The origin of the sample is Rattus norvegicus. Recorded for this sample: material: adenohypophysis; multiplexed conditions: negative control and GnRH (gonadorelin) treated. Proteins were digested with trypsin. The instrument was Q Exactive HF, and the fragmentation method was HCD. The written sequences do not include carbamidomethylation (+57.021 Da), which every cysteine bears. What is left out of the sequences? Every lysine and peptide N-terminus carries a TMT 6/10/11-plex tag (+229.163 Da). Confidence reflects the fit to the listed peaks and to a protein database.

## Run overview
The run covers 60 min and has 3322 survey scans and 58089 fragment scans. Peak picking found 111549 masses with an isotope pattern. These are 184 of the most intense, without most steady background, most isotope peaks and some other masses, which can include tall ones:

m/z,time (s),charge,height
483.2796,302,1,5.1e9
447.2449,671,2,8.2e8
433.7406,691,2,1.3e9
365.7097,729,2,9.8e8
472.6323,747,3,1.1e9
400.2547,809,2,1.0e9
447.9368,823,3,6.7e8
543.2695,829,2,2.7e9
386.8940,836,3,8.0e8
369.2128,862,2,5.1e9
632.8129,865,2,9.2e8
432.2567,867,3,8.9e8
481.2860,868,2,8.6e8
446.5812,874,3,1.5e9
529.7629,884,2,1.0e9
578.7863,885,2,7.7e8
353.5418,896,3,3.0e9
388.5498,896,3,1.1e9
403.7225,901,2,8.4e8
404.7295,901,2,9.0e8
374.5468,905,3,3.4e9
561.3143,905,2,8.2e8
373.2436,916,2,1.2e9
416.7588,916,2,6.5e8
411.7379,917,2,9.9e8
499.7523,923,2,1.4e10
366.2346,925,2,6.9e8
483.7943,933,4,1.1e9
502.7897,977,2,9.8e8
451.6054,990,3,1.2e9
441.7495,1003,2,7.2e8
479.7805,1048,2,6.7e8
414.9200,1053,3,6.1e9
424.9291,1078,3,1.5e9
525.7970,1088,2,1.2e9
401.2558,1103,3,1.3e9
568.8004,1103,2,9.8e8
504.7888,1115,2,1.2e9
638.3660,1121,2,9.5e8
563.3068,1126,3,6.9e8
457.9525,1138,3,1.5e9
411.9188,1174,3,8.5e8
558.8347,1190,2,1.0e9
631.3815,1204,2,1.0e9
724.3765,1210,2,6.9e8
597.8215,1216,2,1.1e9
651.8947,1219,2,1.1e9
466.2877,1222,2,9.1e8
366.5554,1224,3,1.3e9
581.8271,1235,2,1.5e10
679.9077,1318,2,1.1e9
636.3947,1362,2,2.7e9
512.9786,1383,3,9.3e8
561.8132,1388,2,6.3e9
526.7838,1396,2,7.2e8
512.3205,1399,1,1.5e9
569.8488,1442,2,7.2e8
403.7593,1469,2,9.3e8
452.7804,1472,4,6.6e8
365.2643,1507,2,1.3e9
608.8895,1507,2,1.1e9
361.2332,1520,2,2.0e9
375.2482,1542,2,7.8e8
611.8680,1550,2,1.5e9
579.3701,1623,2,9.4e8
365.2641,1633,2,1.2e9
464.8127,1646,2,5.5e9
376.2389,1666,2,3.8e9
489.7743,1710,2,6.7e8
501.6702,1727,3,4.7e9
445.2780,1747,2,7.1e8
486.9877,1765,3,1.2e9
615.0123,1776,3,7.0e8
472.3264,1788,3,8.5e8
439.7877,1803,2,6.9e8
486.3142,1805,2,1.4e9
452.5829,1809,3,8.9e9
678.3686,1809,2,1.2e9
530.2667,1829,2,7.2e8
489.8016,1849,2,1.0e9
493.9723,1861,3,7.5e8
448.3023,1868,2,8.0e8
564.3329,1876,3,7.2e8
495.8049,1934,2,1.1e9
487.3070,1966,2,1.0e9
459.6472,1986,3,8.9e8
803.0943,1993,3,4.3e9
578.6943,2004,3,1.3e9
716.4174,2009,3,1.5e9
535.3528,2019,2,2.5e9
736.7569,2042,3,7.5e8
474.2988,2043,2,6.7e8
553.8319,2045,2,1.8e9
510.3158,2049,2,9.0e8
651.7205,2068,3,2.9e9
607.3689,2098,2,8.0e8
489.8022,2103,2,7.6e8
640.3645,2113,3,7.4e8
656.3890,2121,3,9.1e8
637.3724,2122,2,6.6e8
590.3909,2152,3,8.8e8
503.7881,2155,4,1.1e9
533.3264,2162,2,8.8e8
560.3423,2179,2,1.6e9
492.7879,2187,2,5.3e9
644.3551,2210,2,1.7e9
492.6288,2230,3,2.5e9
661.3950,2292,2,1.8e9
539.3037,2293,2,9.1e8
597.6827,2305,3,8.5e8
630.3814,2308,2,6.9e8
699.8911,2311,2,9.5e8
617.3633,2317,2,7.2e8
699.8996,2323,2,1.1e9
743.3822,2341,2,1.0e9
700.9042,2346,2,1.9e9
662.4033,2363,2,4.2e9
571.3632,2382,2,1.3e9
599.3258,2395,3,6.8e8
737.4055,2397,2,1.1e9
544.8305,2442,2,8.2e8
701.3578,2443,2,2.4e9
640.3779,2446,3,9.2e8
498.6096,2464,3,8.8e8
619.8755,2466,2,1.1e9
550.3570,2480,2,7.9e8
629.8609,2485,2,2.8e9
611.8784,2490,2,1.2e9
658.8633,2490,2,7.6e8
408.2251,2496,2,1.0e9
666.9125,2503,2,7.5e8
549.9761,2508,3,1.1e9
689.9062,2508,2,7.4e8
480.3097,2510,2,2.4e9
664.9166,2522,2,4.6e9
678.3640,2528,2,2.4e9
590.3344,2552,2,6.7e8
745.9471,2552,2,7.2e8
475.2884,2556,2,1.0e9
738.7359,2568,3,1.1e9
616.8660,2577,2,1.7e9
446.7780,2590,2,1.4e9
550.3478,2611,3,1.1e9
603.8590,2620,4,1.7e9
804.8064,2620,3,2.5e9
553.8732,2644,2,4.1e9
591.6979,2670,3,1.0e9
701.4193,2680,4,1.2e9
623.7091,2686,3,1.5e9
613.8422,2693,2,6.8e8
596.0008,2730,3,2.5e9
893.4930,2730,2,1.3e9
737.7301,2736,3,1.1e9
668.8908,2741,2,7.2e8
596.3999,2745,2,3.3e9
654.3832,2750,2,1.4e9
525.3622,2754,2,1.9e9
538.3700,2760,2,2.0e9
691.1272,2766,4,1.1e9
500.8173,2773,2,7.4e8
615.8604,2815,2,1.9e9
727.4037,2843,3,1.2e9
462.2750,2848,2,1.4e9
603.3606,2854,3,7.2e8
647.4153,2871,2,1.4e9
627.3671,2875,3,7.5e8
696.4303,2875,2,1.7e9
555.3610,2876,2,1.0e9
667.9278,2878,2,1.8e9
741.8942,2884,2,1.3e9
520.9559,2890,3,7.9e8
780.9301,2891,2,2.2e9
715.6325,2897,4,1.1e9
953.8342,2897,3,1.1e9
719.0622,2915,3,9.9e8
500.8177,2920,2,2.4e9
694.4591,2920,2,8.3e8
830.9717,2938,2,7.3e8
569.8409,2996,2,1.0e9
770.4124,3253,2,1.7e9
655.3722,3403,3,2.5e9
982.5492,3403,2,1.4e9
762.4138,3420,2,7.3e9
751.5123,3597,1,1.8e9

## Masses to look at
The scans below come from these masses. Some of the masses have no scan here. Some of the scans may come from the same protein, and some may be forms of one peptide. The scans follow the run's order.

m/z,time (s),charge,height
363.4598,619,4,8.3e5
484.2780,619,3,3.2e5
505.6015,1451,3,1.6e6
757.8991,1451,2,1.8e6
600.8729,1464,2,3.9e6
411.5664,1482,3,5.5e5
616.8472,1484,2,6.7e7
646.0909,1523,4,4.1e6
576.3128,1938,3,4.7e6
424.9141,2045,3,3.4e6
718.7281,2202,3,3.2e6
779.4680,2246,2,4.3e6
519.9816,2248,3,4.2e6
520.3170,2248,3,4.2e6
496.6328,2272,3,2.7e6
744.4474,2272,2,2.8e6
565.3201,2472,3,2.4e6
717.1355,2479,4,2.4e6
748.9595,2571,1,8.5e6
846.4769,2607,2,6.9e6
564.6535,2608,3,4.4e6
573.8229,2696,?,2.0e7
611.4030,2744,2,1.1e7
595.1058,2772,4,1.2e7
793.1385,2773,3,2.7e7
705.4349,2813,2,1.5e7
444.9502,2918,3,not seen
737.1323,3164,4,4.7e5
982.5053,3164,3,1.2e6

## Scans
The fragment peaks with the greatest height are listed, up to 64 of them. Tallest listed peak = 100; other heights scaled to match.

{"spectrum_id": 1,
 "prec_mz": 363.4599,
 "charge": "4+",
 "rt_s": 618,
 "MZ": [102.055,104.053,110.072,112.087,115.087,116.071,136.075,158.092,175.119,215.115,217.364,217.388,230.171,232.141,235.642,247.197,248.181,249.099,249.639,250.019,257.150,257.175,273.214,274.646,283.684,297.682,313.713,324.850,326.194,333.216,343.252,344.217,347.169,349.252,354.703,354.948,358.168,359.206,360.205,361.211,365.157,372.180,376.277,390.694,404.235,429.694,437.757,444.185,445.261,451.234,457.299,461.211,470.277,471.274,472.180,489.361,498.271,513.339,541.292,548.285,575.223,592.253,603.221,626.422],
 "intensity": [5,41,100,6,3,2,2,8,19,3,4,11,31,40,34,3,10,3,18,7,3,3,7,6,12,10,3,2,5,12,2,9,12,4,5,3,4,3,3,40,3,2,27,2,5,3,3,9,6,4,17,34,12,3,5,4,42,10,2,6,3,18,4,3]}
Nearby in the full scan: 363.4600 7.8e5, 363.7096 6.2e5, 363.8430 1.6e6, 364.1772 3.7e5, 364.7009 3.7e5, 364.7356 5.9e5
Proposed peptide: NTNEHLHK (prob. 98%)
Source protein: Dystonin (Dst, A0A8I6B4H4)
Annotation:
102.055 → immonium E
110.072 → immonium H
230.171 → intact tag
257.175 → y(2)^2
313.713 → y(3)^2
344.217 → b(1)
359.206 → precursor-NH3^4
376.277 → y(1)
437.757 → y(5)-H2O^2
445.261 → b(2)
513.339 → y(2)
541.292 → b(3)-H2O
626.422 → y(3)

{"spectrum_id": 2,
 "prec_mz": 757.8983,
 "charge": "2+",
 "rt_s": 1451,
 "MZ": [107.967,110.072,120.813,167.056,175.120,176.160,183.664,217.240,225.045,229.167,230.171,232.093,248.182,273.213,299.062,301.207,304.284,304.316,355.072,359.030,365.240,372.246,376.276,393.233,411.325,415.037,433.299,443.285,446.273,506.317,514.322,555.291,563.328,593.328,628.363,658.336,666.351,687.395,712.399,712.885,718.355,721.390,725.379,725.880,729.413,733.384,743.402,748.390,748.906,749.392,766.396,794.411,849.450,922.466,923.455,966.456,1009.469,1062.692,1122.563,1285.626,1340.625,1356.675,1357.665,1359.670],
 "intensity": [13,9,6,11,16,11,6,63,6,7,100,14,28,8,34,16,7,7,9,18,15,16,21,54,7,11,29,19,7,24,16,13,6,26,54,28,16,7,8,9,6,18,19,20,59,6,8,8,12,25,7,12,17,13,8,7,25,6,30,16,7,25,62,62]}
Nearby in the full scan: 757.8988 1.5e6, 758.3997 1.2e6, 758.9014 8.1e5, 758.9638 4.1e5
Proposed peptide: YLCQQCGK (prob. 99%)
Source protein: ZFP92 zinc finger protein (Zfp92, A0ABK0LCL6)
Annotation:
230.171 → intact tag
365.240 → a(1)
376.276 → y(1)
393.233 → b(1)
433.299 → y(2)
506.317 → b(2)
593.328 → y(3)
666.351 → b(3)
721.390 → y(4)
748.906 → precursor-H2O^2
749.392 → precursor-NH3^2
794.411 → b(4)
849.450 → y(5)
922.466 → b(5)
1009.469 → y(6)
1122.563 → y(7)

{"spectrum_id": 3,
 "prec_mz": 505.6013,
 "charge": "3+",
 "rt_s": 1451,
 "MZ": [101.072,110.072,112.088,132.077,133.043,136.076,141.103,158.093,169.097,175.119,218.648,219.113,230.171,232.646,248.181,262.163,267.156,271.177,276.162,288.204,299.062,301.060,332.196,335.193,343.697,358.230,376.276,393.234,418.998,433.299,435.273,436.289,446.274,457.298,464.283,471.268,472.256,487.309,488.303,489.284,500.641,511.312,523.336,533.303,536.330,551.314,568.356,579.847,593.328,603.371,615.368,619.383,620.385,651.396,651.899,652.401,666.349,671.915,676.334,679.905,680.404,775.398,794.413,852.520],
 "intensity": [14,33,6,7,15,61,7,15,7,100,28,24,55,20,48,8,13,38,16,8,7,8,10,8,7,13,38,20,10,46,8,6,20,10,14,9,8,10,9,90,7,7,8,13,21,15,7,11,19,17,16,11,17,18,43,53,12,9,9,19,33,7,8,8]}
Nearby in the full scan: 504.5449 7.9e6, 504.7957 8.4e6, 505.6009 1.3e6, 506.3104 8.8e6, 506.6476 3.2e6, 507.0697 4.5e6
Same neutral mass as scan 2, at another charge and at about the same time. Recurring here: that scan's b(1), b(3), b(4), y(1), y(2) and y(3).
Proposed peptide: YLCQQCGK (prob. 98%)
Source protein: ZFP92 zinc finger protein (Zfp92, A0ABK0LCL6)
Annotation:
101.072 → immonium Q
133.043 → immonium C(cam)
136.076 → immonium Y
230.171 → intact tag
376.276 → y(1)
393.234 → b(1)
433.299 → y(2)
488.303 → b(2)-H2O
593.328 → y(3)
666.349 → b(3)
794.413 → b(4)

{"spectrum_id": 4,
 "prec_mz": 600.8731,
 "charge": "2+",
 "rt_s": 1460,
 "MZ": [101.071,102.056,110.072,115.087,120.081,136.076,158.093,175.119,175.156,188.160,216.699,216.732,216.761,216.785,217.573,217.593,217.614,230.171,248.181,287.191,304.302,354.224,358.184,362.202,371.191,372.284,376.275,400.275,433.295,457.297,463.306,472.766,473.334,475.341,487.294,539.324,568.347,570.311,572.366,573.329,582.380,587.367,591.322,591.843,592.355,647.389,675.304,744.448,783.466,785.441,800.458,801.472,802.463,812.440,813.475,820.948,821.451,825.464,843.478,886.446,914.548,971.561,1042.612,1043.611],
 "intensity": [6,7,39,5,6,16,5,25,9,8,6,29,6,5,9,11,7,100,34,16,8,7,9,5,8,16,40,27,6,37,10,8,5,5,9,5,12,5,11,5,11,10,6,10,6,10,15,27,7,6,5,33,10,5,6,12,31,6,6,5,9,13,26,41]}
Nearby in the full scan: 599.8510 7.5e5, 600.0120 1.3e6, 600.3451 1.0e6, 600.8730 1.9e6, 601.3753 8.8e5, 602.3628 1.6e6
Proposed peptide: GLGPPSSK (prob. 99%)
Source protein: LOC687105 protein (Arhgef16, B2GUW2)
Annotation:
230.171 → intact tag
287.191 → b(1)
372.284 → a(2)
376.275 → y(1)
400.275 → b(2)
457.297 → b(3)
463.306 → y(2)
592.355 → precursor-NH3^2
647.389 → y(4)
744.448 → y(5)
801.472 → y(6)
825.464 → b(7)
914.548 → y(7)

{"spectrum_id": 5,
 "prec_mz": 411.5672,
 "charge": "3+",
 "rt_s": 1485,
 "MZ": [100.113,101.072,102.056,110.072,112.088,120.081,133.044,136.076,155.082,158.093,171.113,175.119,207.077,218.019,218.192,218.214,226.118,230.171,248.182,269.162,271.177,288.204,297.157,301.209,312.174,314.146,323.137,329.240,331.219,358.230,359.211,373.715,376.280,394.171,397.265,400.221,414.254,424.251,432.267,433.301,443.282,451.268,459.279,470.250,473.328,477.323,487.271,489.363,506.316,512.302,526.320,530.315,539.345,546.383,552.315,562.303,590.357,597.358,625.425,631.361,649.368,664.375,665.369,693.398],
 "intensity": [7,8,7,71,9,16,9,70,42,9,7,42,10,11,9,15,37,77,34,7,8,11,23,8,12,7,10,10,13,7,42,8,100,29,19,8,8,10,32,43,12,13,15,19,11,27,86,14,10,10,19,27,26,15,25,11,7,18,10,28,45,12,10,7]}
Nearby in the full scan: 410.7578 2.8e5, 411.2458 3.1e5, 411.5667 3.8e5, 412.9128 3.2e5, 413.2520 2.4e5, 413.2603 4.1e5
Proposed peptide: EQPPTYLR (prob. 98%)
Source protein: Lipase maturation factor 2 (Lmf2, A1L1J9)
Annotation:
101.072 → immonium Q
102.056 → immonium E
112.088 → immonium R-NH3
136.076 → immonium Y
158.093 → y(1)-NH3
175.119 → y(1)
230.171 → intact tag
271.177 → y(2)-NH3
288.204 → y(2)
331.219 → a(1)
359.211 → b(1)
373.715 → y(6)^2
451.268 → y(3)
459.279 → a(2)
470.250 → b(2)-NH3
487.271 → b(2)
552.315 → y(4)
631.361 → y(5)-H2O
649.368 → y(5)

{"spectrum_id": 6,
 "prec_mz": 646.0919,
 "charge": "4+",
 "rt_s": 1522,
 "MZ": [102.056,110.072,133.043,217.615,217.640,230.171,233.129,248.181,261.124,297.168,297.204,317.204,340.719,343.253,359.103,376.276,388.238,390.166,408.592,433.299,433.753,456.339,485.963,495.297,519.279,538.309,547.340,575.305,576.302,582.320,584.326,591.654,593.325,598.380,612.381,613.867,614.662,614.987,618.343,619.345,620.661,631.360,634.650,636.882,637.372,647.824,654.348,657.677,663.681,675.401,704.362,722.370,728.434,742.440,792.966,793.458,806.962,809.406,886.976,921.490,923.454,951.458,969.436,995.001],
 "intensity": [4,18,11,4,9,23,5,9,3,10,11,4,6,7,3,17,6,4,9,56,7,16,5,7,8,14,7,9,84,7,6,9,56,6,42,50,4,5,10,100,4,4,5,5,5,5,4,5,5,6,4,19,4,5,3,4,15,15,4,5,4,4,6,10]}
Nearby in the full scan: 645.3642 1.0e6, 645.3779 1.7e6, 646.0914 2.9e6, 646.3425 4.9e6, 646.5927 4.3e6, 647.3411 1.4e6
Proposed peptide: IIHSGEKPYECSECGK (prob. 99%)
Source protein: ZFP92 zinc finger protein (Zfp92, A0ABK0LCL6)
Annotation:
102.056 → immonium E
110.072 → immonium H
133.043 → immonium C(cam)
230.171 → intact tag
233.129 → int. PY-CO
261.124 → int. PY
297.168 → y(3)^2
297.204 → b(3)^2
340.719 → b(4)^2
343.253 → b(1)
376.276 → y(1)
390.166 → int. PYE
408.592 → b(7)^3
433.299 → y(2)
433.753 → b(6)^2
456.339 → b(2)
495.297 → b(9)^3
538.309 → b(10)^3
576.302 → y(3)-NH3
591.654 → b(11)^3
593.325 → y(3)
612.381 → b(7)^2
620.661 → b(12)^3
631.360 → int. SGEK
634.650 → y(12)^3
663.681 → b(13)^3
704.362 → y(4)-H2O
722.370 → y(4)
742.440 → b(9)^2
806.962 → b(10)^2
809.406 → y(5)
886.976 → b(11)^2
921.490 → b(12)-H2O^2
951.458 → y(12)^2
969.436 → y(6)
995.001 → b(13)^2

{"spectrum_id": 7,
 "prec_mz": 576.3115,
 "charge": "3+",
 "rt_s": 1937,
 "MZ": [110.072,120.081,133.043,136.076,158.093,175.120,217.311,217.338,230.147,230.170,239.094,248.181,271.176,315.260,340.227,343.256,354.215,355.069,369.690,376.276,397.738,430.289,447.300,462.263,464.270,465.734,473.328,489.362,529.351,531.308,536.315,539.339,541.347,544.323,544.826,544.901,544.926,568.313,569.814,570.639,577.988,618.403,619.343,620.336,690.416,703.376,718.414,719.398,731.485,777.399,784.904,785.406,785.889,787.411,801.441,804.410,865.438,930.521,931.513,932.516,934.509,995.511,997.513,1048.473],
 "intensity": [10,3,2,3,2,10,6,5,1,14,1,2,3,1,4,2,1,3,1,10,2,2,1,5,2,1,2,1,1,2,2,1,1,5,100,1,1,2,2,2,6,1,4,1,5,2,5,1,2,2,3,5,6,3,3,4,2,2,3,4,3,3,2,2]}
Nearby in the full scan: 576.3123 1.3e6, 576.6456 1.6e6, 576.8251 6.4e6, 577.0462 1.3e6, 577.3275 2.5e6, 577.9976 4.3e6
Proposed peptide: ISVCDEDKFR (prob. 90%)
Source protein: Double C2-like domain-containing protein beta (Doc2b, P70610)
Annotation:
120.081 → immonium F
133.043 → immonium C(cam)
158.093 → y(1)-NH3
175.120 → y(1)
230.170 → intact tag
315.260 → a(1)
340.227 → y(3)^2
343.256 → b(1)
397.738 → y(4)^2
430.289 → b(2)
462.263 → y(5)^2
529.351 → b(3)
570.639 → precursor-NH3^3
703.376 → b(8)^2
804.410 → b(5)
1048.473 → b(7)

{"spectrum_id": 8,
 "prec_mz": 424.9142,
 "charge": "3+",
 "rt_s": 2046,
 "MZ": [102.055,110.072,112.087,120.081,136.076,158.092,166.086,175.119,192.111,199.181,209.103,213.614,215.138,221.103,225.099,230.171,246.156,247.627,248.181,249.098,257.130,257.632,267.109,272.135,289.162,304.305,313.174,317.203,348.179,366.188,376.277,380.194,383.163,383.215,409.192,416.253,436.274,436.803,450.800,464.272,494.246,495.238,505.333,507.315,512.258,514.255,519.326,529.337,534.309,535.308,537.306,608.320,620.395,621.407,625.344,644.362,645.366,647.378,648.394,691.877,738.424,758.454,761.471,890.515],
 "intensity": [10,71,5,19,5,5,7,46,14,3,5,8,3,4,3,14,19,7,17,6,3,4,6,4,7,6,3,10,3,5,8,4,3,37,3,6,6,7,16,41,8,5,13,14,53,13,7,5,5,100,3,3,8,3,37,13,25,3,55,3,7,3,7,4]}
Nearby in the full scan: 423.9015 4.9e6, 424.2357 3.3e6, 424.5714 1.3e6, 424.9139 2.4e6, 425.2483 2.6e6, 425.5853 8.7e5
Proposed peptide: SFALLEHAR (prob. 99%)
Source protein: ZFP92 zinc finger protein (Zfp92, A0ABK0LCL6)
Annotation:
102.055 → immonium E
110.072 → immonium H
112.087 → immonium R-NH3
120.081 → immonium F
158.092 → y(1)-NH3
175.119 → y(1)
192.111 → y(3)^2
209.103 → int. HA
230.171 → intact tag
246.156 → y(2)
247.627 → y(4)-H2O^2
249.098 → int. EH-H2O
267.109 → int. EH
313.174 → y(5)^2
317.203 → b(1)
366.188 → y(3)-NH3
380.194 → int. LEH
383.215 → y(3)
436.274 → a(2)
464.272 → b(2)
494.246 → y(4)-H2O
507.315 → a(3)
512.258 → y(4)
535.308 → b(3)
608.320 → y(5)-NH3
620.395 → a(4)
625.344 → y(5)
648.394 → b(4)
738.424 → y(6)
761.471 → b(5)
890.515 → b(6)

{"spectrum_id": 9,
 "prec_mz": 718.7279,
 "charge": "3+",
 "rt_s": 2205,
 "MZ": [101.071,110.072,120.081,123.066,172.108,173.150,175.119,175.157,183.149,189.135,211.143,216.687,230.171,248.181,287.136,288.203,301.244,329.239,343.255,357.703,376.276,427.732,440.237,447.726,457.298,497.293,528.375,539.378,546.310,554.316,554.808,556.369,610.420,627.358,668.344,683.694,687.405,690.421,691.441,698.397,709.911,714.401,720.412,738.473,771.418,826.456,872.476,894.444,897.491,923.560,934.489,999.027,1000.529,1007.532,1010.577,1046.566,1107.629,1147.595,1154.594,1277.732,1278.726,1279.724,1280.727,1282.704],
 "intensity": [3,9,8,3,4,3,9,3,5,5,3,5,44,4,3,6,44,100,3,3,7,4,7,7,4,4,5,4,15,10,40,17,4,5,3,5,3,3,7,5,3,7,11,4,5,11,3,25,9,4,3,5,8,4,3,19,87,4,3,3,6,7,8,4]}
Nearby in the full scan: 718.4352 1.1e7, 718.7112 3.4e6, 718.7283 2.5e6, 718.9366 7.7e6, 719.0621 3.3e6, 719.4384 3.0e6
Proposed peptide: GSFKDDPQLYQEIR (prob. 90%)
Source protein: LOC687105 protein (Arhgef16, B2GUW2)
Annotation:
101.071 → immonium Q
120.081 → immonium F
175.119 → y(1)
230.171 → intact tag
288.203 → y(2)
497.293 → b(5)^2
554.808 → b(6)^2
934.489 → y(13)^2
1046.566 → y(8)

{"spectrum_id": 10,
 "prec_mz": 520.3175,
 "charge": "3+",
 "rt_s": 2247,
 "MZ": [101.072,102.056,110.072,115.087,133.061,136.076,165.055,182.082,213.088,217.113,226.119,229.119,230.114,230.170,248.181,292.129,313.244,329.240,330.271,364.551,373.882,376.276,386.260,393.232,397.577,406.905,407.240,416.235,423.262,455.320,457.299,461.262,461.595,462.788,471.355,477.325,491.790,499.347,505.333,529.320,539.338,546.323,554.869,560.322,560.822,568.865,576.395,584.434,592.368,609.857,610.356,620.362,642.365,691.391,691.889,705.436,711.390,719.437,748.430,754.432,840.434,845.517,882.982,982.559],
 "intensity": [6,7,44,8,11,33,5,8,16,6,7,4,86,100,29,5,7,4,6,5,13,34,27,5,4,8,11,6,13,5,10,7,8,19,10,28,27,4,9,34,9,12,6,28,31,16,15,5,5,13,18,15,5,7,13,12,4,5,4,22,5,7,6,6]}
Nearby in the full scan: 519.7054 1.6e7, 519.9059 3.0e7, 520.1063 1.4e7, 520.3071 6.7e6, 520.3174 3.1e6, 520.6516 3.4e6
Proposed peptide: GELPQVEVTK at M+1 (prob. 99%)
Source protein: LOC687105 protein (Arhgef16, B2GUW2)
Annotation:
101.072 → immonium Q
102.056 → immonium E
230.170 → intact tag
376.276 → y(1)
416.235 → b(2)
477.325 → y(2)
529.320 → b(3)
576.395 → y(3)
705.436 → y(4)
754.432 → b(5)

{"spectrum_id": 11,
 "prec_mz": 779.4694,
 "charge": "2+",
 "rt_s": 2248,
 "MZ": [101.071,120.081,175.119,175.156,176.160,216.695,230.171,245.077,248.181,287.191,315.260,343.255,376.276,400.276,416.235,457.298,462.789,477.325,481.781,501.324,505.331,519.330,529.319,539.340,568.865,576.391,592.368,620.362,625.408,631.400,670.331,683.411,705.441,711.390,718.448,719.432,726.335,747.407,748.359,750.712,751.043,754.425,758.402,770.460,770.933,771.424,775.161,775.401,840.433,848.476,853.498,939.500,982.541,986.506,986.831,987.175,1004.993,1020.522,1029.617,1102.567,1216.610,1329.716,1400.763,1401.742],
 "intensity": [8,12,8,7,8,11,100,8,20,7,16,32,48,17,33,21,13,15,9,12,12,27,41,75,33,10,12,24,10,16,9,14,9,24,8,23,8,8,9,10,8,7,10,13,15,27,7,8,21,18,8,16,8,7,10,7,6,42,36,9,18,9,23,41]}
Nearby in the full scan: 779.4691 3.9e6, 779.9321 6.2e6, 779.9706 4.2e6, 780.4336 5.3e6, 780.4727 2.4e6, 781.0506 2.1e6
Proposed peptide: GELPQVEVTK (prob. 99%)
Source protein: LOC687105 protein (Arhgef16, B2GUW2)
Annotation:
101.071 → immonium Q
230.171 → intact tag
287.191 → b(1)
376.276 → y(1)
416.235 → b(2)
477.325 → y(2)
501.324 → a(3)
529.319 → b(3)
576.391 → y(3)
705.441 → y(4)
754.425 → b(5)
770.460 → precursor-H2O^2
853.498 → b(6)
982.541 → b(7)
1029.617 → y(7)

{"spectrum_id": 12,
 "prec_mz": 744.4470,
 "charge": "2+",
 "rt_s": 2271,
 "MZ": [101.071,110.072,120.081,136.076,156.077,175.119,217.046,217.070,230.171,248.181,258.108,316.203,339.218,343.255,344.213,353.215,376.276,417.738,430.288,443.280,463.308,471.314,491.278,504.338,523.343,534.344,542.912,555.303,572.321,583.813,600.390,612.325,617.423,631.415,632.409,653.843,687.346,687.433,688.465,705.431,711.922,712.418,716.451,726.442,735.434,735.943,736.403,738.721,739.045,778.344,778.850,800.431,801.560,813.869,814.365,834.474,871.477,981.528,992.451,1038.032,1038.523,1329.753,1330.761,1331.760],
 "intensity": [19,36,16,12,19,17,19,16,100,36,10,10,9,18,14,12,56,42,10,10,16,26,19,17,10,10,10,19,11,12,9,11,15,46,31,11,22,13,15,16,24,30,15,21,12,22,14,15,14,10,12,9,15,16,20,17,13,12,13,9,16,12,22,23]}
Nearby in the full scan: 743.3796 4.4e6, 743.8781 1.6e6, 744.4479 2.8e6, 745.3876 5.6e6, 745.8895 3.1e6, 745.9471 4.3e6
Proposed peptide: NVEDIALQK (prob. 99%)
Source protein: Dystonin (Dst, A0A8I6B4H4)
Annotation:
101.071 → immonium Q
230.171 → intact tag
344.213 → b(1)
376.276 → y(1)
443.280 → b(2)
504.338 → y(2)
555.303 → b(3)-NH3
572.321 → b(3)
600.390 → y(3)-NH3
617.423 → y(3)
687.346 → b(4)
688.465 → y(4)
735.434 → precursor-H2O^2
735.943 → precursor-NH3^2
800.431 → b(5)
871.477 → b(6)

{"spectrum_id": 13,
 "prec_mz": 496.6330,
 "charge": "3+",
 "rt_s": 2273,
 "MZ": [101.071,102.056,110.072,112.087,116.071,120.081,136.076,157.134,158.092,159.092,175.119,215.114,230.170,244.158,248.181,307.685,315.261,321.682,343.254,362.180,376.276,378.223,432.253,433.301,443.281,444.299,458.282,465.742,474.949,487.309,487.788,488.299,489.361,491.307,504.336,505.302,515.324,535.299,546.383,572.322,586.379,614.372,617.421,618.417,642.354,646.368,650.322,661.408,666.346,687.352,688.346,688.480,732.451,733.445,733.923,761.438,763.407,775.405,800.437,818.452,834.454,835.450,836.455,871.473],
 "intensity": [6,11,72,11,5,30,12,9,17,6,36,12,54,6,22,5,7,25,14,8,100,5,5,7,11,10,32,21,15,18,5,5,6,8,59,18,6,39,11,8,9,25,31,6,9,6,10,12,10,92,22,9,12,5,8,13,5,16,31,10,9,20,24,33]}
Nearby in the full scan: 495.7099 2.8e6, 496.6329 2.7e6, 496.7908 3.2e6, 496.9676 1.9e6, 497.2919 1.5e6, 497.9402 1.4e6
The same neutral mass as scan 12, at another charge and at about the same time. The peaks in common include scan 12's b(2), b(3), b(4), b(5), b(6), y(1), y(2) and y(3).
Proposed peptide: NVEDIALQK (prob. 99%)
Source protein: Dystonin (Dst, A0A8I6B4H4)
Annotation:
101.071 → immonium Q
102.056 → immonium E
230.170 → intact tag
244.158 → y(2)-NH3^2
376.276 → y(1)
443.281 → b(2)
487.309 → y(2)-NH3
504.336 → y(2)
572.322 → b(3)
617.421 → y(3)
687.352 → b(4)
800.437 → b(5)
871.473 → b(6)

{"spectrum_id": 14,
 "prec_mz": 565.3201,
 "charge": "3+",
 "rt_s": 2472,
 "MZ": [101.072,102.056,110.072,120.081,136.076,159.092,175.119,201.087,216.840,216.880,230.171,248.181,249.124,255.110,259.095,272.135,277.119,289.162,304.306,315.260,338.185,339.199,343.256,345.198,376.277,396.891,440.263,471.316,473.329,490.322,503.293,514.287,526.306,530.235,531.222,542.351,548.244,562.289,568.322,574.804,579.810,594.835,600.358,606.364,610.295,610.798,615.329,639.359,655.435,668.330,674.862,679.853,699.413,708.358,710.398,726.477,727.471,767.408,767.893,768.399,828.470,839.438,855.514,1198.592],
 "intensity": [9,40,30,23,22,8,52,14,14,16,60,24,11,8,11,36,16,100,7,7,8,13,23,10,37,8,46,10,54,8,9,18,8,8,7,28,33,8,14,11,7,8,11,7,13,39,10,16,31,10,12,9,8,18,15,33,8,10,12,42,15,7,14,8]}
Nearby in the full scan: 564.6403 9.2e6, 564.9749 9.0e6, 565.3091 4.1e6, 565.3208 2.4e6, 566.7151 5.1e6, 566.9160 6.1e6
Proposed peptide: LQALAEEAAQPPAR (prob. 99%)
Source protein: LOC687105 protein (Arhgef16, B2GUW2)
Annotation:
101.072 → immonium Q
102.056 → immonium E
175.119 → y(1)
230.171 → intact tag
315.260 → a(1)
343.256 → b(1)
440.263 → y(4)
471.316 → b(2)
542.351 → b(3)
568.322 → y(5)
639.359 → y(6)
655.435 → b(4)
710.398 → y(7)
726.477 → b(5)
839.438 → y(8)
855.514 → b(6)

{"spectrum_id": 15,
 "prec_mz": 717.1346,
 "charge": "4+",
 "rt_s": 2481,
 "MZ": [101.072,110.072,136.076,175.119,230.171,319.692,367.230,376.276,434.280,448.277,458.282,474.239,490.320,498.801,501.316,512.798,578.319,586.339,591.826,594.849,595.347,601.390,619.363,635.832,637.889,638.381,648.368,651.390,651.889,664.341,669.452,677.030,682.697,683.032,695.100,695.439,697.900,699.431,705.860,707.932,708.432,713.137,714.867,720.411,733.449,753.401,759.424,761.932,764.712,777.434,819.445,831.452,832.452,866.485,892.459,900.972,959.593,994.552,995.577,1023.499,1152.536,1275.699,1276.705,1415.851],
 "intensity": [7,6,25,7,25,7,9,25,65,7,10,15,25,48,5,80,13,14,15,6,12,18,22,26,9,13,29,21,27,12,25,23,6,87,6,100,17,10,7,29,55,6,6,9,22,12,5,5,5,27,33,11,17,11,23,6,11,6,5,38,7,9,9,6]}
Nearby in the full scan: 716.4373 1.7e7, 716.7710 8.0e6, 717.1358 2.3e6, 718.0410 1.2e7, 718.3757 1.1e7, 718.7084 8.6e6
Proposed peptide: KSEESYLVQDYAQLDHVQVR (prob. 99%)
Source protein: LOC687105 protein (Arhgef16, B2GUW2)
Annotation:
101.072 → immonium Q
110.072 → immonium H
136.076 → immonium Y
175.119 → y(1)
230.171 → intact tag
319.692 → y(5)^2
501.316 → y(4)
591.826 → b(6)^2
638.381 → y(5)
648.368 → b(7)^2
697.900 → b(8)^2
753.401 → y(6)
761.932 → b(9)^2
819.445 → b(10)^2
866.485 → y(7)
892.459 → b(11)-NH3^2
900.972 → b(11)^2
994.552 → y(8)
1023.499 → y(17)-NH3^2

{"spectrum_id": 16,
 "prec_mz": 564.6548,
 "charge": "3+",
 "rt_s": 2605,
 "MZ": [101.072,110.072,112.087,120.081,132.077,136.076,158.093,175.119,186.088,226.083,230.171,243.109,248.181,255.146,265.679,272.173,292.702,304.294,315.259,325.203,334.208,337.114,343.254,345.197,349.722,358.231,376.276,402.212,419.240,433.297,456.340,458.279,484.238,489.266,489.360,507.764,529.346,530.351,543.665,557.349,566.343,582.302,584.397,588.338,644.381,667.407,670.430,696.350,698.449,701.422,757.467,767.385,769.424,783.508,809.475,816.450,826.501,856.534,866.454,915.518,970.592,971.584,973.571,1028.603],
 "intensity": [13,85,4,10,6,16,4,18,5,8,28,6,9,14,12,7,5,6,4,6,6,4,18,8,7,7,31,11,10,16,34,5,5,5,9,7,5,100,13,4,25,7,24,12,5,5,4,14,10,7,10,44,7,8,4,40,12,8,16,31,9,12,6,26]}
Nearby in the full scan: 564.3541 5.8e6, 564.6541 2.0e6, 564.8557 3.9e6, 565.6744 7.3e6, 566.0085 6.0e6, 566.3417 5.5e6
Proposed peptide: LIQNQVANYPFR (prob. 95%)
Source protein: Lipase maturation factor 2 (Lmf2, A1L1J9)
Annotation:
101.072 → immonium Q
112.087 → immonium R-NH3
120.081 → immonium F
136.076 → immonium Y
158.093 → y(1)-NH3
175.119 → y(1)
230.171 → intact tag
315.259 → a(1)
343.254 → b(1)
402.212 → y(3)-NH3
419.240 → y(3)
456.340 → b(2)
582.302 → y(4)
584.397 → b(3)
696.350 → y(5)
698.449 → b(4)
767.385 → y(6)
809.475 → b(5)-NH3
826.501 → b(5)
866.454 → y(7)

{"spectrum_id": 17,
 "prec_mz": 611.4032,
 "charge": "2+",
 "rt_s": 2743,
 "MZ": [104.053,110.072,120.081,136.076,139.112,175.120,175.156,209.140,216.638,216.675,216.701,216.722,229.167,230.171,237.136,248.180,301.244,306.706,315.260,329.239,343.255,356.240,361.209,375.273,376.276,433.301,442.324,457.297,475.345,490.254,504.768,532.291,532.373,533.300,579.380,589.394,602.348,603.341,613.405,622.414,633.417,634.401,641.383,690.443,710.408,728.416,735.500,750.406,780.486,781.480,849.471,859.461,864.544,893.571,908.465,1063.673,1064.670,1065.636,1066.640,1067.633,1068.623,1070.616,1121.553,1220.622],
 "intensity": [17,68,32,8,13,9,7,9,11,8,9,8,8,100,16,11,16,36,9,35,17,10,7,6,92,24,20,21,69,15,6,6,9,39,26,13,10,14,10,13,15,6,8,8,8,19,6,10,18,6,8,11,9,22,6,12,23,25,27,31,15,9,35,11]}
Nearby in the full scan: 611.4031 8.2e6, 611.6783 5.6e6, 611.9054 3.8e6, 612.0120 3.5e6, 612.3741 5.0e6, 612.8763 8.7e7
Proposed peptide: VLFTVGK (prob. 99%)
Source protein: TRPM8 channel-associated factor 1 (Tcaf1, D3Z8A4)
Annotation:
120.081 → immonium F
230.171 → intact tag
301.244 → a(1)
329.239 → b(1)
376.276 → y(1)
433.301 → y(2)
442.324 → b(2)
532.373 → y(3)
589.394 → b(3)
633.417 → y(4)
690.443 → b(4)
780.486 → y(5)
893.571 → y(6)

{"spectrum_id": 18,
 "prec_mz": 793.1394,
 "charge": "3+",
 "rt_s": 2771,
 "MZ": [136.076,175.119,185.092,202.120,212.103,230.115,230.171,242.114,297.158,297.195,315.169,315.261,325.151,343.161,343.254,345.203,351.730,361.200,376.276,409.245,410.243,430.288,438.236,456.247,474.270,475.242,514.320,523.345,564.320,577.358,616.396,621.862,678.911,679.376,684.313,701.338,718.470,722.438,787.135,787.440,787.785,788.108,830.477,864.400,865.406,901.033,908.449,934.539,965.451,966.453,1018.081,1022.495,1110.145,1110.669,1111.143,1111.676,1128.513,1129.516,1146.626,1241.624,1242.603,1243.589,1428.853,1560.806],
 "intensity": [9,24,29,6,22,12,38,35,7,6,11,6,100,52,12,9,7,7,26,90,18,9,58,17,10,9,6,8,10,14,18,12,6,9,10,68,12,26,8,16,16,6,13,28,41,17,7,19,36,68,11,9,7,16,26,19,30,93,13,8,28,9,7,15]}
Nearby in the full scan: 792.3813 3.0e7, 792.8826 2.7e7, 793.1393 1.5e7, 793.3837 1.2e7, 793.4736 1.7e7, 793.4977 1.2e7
Proposed peptide: LSFPSIKPDTDQTLK (prob. 90%)
Source protein: Double PHD fingers 2 (Dpf2, A0ABK0LDI8)
Annotation:
230.171 → intact tag
315.261 → a(1)
343.254 → b(1)
376.276 → y(1)
430.288 → b(2)
577.358 → b(3)
616.396 → b(7)^2
718.470 → y(4)
722.438 → b(9)^2
787.135 → precursor-H2O^3
830.477 → b(11)^2
901.033 → y(12)^2
934.539 → y(6)
1018.081 → y(14)^2
1146.626 → y(8)
Likely interfering peptide: KDDPLTNLNTAFDVAER, charge 3, m/z 793.10; its peaks: y(1) 175.119, y(4) 474.270, y(8) 908.449, y(9) 1022.495, y(14) 1560.806

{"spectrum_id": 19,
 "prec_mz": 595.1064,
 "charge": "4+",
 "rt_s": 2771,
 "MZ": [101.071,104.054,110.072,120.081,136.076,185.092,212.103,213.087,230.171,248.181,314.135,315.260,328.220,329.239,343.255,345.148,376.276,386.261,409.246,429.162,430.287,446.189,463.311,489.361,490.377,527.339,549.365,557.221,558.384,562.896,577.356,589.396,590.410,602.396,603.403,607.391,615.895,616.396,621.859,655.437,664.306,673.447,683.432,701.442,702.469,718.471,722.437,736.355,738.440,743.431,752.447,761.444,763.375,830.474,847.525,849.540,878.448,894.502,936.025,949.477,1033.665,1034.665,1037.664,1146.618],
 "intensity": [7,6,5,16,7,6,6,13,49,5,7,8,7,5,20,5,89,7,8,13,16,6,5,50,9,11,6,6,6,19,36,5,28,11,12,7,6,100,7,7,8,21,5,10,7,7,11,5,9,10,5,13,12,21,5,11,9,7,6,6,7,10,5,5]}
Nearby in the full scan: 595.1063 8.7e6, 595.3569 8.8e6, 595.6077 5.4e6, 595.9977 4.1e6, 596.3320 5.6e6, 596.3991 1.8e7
The same neutral mass as scan 18, in a different charge state and at about the same time. Shared peaks include scan 18's b(2), b(3), b(7)^2, b(9)^2, b(11)^2, y(1), y(4) and y(8).
Proposed peptide: LSFPSIKPDTDQTLK (prob. 99%)
Source protein: Double PHD fingers 2 (Dpf2, A0ABK0LDI8)
Annotation:
101.071 → immonium Q
120.081 → immonium F
185.092 → int. PS
213.087 → int. PD
230.171 → intact tag
314.135 → int. PDT
315.260 → a(1)
343.255 → b(1)
376.276 → y(1)
429.162 → int. PDTD
430.287 → b(2)
446.189 → int. TDQT
489.361 → y(2)
549.365 → a(3)
557.221 → int. PDTDQ
558.384 → int. SIK
577.356 → b(3)
590.410 → y(3)
607.391 → b(7)-H2O^2
616.396 → b(7)^2
655.437 → int. PSIK
683.432 → int. IKPD
701.442 → y(4)-NH3
718.471 → y(4)
722.437 → b(9)^2
743.431 → b(5)-H2O
752.447 → y(9)^2
761.444 → b(5)
830.474 → b(11)^2
894.502 → b(12)^2
936.025 → b(13)-H2O^2
1146.618 → y(8)
Likely interfering peptide: VPTPNVSVVDLTCR, charge 3, m/z 596.00; its peaks: b(3) 527.339, y(5) 664.306, b(5) 738.440, y(6) 763.375, y(8) 949.477

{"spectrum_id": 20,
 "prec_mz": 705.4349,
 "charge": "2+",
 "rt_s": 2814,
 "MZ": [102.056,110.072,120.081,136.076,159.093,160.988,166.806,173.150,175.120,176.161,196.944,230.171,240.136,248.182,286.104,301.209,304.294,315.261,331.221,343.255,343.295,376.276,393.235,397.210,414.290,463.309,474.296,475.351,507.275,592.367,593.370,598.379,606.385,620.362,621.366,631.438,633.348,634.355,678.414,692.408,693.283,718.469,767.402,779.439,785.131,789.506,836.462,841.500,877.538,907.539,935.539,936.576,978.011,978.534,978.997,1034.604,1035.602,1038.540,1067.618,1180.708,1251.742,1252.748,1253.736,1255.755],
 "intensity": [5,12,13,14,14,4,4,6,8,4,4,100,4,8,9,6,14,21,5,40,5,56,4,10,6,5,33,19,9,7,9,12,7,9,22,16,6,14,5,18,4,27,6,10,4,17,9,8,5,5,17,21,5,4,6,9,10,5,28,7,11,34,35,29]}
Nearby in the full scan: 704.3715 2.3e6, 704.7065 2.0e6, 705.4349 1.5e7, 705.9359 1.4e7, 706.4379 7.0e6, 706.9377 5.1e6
Proposed peptide: LMFASGVVK (prob. 99%)
Source protein: Lipase maturation factor 2 (Lmf2, A1L1J9)
Annotation:
120.081 → immonium F
230.171 → intact tag
315.261 → a(1)
343.255 → b(1)
376.276 → y(1)
474.296 → b(2)
475.351 → y(2)
593.370 → a(3)
621.366 → b(3)
631.438 → y(4)
692.408 → b(4)
718.469 → y(5)
779.439 → b(5)
789.506 → y(6)
836.462 → b(6)
935.539 → b(7)
936.576 → y(7)
1034.604 → b(8)
1035.602 → b(8) M+1
1067.618 → y(8)

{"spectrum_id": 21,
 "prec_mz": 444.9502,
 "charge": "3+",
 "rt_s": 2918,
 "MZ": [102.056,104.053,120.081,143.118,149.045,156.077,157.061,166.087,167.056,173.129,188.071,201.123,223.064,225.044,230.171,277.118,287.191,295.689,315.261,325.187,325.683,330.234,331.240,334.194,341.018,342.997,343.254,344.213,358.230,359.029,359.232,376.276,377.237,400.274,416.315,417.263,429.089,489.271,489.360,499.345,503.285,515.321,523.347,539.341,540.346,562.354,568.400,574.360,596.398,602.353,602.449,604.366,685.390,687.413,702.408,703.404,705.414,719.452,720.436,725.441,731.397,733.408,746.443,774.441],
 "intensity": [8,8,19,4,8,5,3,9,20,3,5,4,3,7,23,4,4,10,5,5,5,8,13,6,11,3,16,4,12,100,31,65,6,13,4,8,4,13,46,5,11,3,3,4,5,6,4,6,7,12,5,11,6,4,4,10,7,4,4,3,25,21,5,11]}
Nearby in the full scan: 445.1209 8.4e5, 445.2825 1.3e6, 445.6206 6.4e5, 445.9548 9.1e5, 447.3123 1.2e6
Proposed peptide: LCLDLLK (prob. 65%); alternatively ICLDILK (prob. 20%); alternatively LMQELLK (prob. 10%)
Source protein: Double PHD fingers 2 (Dpf2, A0ABK0LDI8)
Annotation under the best match:
230.171 → intact tag
315.261 → a(1)
343.254 → b(1)
376.276 → y(1)
489.360 → y(2)
503.285 → b(2)
602.449 → y(3)
703.404 → a(4)
731.397 → b(4)

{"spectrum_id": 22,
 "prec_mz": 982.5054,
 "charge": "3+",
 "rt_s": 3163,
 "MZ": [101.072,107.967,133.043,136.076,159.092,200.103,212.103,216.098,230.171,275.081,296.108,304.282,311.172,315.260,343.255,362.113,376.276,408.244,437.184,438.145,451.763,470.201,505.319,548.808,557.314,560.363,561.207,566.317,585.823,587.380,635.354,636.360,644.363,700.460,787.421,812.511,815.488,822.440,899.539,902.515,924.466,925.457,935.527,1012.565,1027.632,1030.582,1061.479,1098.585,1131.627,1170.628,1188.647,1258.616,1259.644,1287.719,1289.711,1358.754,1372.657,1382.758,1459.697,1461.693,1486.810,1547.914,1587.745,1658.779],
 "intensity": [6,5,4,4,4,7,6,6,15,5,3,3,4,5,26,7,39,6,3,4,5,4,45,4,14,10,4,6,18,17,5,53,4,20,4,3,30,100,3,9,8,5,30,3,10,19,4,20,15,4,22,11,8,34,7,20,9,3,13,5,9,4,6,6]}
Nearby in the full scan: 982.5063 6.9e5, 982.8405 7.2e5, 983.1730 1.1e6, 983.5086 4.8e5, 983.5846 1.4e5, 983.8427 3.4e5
Proposed peptide: LPFLDSQTGVAQSNCYIWMEK (prob. 99%)
Source protein: Double PHD fingers 2 (Dpf2, A0ABK0LDI8)
Annotation:
101.072 → immonium Q
133.043 → immonium C(cam)
136.076 → immonium Y
159.092 → immonium W
200.103 → int. AQ
216.098 → int. SQ
230.171 → intact tag
275.081 → int. NC
315.260 → a(1)
343.255 → b(1)
362.113 → int. SNC
376.276 → y(1)
437.184 → int. CYI
438.145 → int. NCY
505.319 → y(2)
587.380 → b(3)
636.360 → y(3)
700.460 → b(4)
815.488 → b(5)
822.440 → y(4)
902.515 → b(6)
935.527 → y(5)
1012.565 → b(7)-H2O
1030.582 → b(7)
1098.585 → y(6)
1131.627 → b(8)
1170.628 → b(9)-H2O
1188.647 → b(9)
1258.616 → y(7)
1287.719 → b(10)
1358.754 → b(11)
1372.657 → y(8)
1459.697 → y(9)
1486.810 → b(12)
1587.745 → y(10)
1658.779 → y(11)

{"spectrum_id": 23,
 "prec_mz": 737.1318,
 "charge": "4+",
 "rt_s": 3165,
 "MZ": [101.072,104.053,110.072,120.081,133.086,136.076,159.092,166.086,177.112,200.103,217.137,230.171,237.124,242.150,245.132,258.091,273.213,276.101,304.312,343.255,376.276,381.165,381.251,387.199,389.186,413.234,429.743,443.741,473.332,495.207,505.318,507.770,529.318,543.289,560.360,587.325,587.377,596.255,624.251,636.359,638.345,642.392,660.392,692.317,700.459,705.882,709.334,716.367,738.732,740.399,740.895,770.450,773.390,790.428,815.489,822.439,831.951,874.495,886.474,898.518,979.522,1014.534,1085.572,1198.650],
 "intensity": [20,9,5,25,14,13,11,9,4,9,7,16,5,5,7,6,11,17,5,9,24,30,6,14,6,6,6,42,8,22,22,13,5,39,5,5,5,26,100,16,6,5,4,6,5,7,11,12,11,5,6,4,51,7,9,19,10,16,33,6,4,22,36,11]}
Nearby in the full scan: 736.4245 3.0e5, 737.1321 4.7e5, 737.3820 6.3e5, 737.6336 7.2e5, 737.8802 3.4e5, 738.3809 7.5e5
The same neutral mass as scan 22, at another charge and at about the same time. Recurring here: that scan's b(1), b(3), b(4), b(5), y(1), y(2), y(3) and y(4).
Proposed peptide: LPFLDSQTGVAQSNCYIWMEK (prob. 90%)
Source protein: Double PHD fingers 2 (Dpf2, A0ABK0LDI8)
Annotation:
101.072 → immonium Q
104.053 → immonium M
120.081 → immonium F
136.076 → immonium Y
159.092 → immonium W
230.171 → intact tag
343.255 → b(1)
376.276 → y(1)
505.318 → y(2)
587.377 → b(3)
636.359 → y(3)
700.459 → b(4)
815.489 → b(5)
822.439 → y(4)

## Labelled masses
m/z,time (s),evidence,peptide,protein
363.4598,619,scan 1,NTNEHLHK,Dst
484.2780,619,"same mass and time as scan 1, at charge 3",NTNEHLHK,Dst
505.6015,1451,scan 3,YLCQQCGK,Zfp92
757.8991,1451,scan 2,YLCQQCGK,Zfp92
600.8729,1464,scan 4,GLGPPSSK,Arhgef16
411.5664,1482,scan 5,EQPPTYLR,Lmf2
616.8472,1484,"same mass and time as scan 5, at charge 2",EQPPTYLR,Lmf2
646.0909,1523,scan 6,IIHSGEKPYECSECGK,Zfp92
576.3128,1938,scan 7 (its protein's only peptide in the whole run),ISVCDEDKFR,Doc2b (rests on one peptide)
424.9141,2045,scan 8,SFALLEHAR,Zfp92
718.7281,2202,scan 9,GSFKDDPQLYQEIR,Arhgef16
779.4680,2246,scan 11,GELPQVEVTK,Arhgef16
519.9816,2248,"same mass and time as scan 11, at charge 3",GELPQVEVTK,Arhgef16
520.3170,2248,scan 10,GELPQVEVTK at M+1,Arhgef16
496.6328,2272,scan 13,NVEDIALQK,Dst
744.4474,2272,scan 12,NVEDIALQK,Dst
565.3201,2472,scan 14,LQALAEEAAQPPAR,Arhgef16
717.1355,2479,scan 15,KSEESYLVQDYAQLDHVQVR,Arhgef16
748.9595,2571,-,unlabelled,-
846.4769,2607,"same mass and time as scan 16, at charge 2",LIQNQVANYPFR,Lmf2
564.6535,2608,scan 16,LIQNQVANYPFR,Lmf2
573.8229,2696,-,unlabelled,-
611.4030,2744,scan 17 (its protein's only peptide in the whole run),VLFTVGK,Tcaf1 (rests on one peptide)
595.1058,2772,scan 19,LSFPSIKPDTDQTLK,Dpf2
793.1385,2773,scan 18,LSFPSIKPDTDQTLK,Dpf2
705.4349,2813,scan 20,LMFASGVVK,Lmf2
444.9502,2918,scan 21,LCLDLLK (I or L uncertain),Dpf2
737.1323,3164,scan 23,LPFLDSQTGVAQSNCYIWMEK,Dpf2
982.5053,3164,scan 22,LPFLDSQTGVAQSNCYIWMEK,Dpf2

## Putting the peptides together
- Scans 1, 12 and 13: 2 peptides of Dystonin (Dst, A0A8I6B4H4). These scans cover residues 1177-1185 and 1612-1619 of its 2633 residues.
- Scans 2, 3, 6 and 8: 3 peptides of ZFP92 zinc finger protein (Zfp92, A0ABK0LCL6). These scans cover residues 144-151, 164-179 and 240-248 of its 491 residues.
- Scans 4, 9, 10, 11, 14 and 15: 5 peptides of LOC687105 protein (Arhgef16, B2GUW2). These scans cover residues 162-169, 179-192, 207-220, 541-560 and 629-638 of its 709 residues.
- Scans 5, 16 and 20: 3 peptides of Lipase maturation factor 2 (Lmf2, A1L1J9). These scans cover residues 177-185 and 538-557 of its 702 residues.
- Scans 18, 19, 21, 22 and 23: 3 peptides of Double PHD fingers 2 (Dpf2, A0ABK0LDI8). These scans cover residues 39-59, 93-107 and 387-393 of its 405 residues.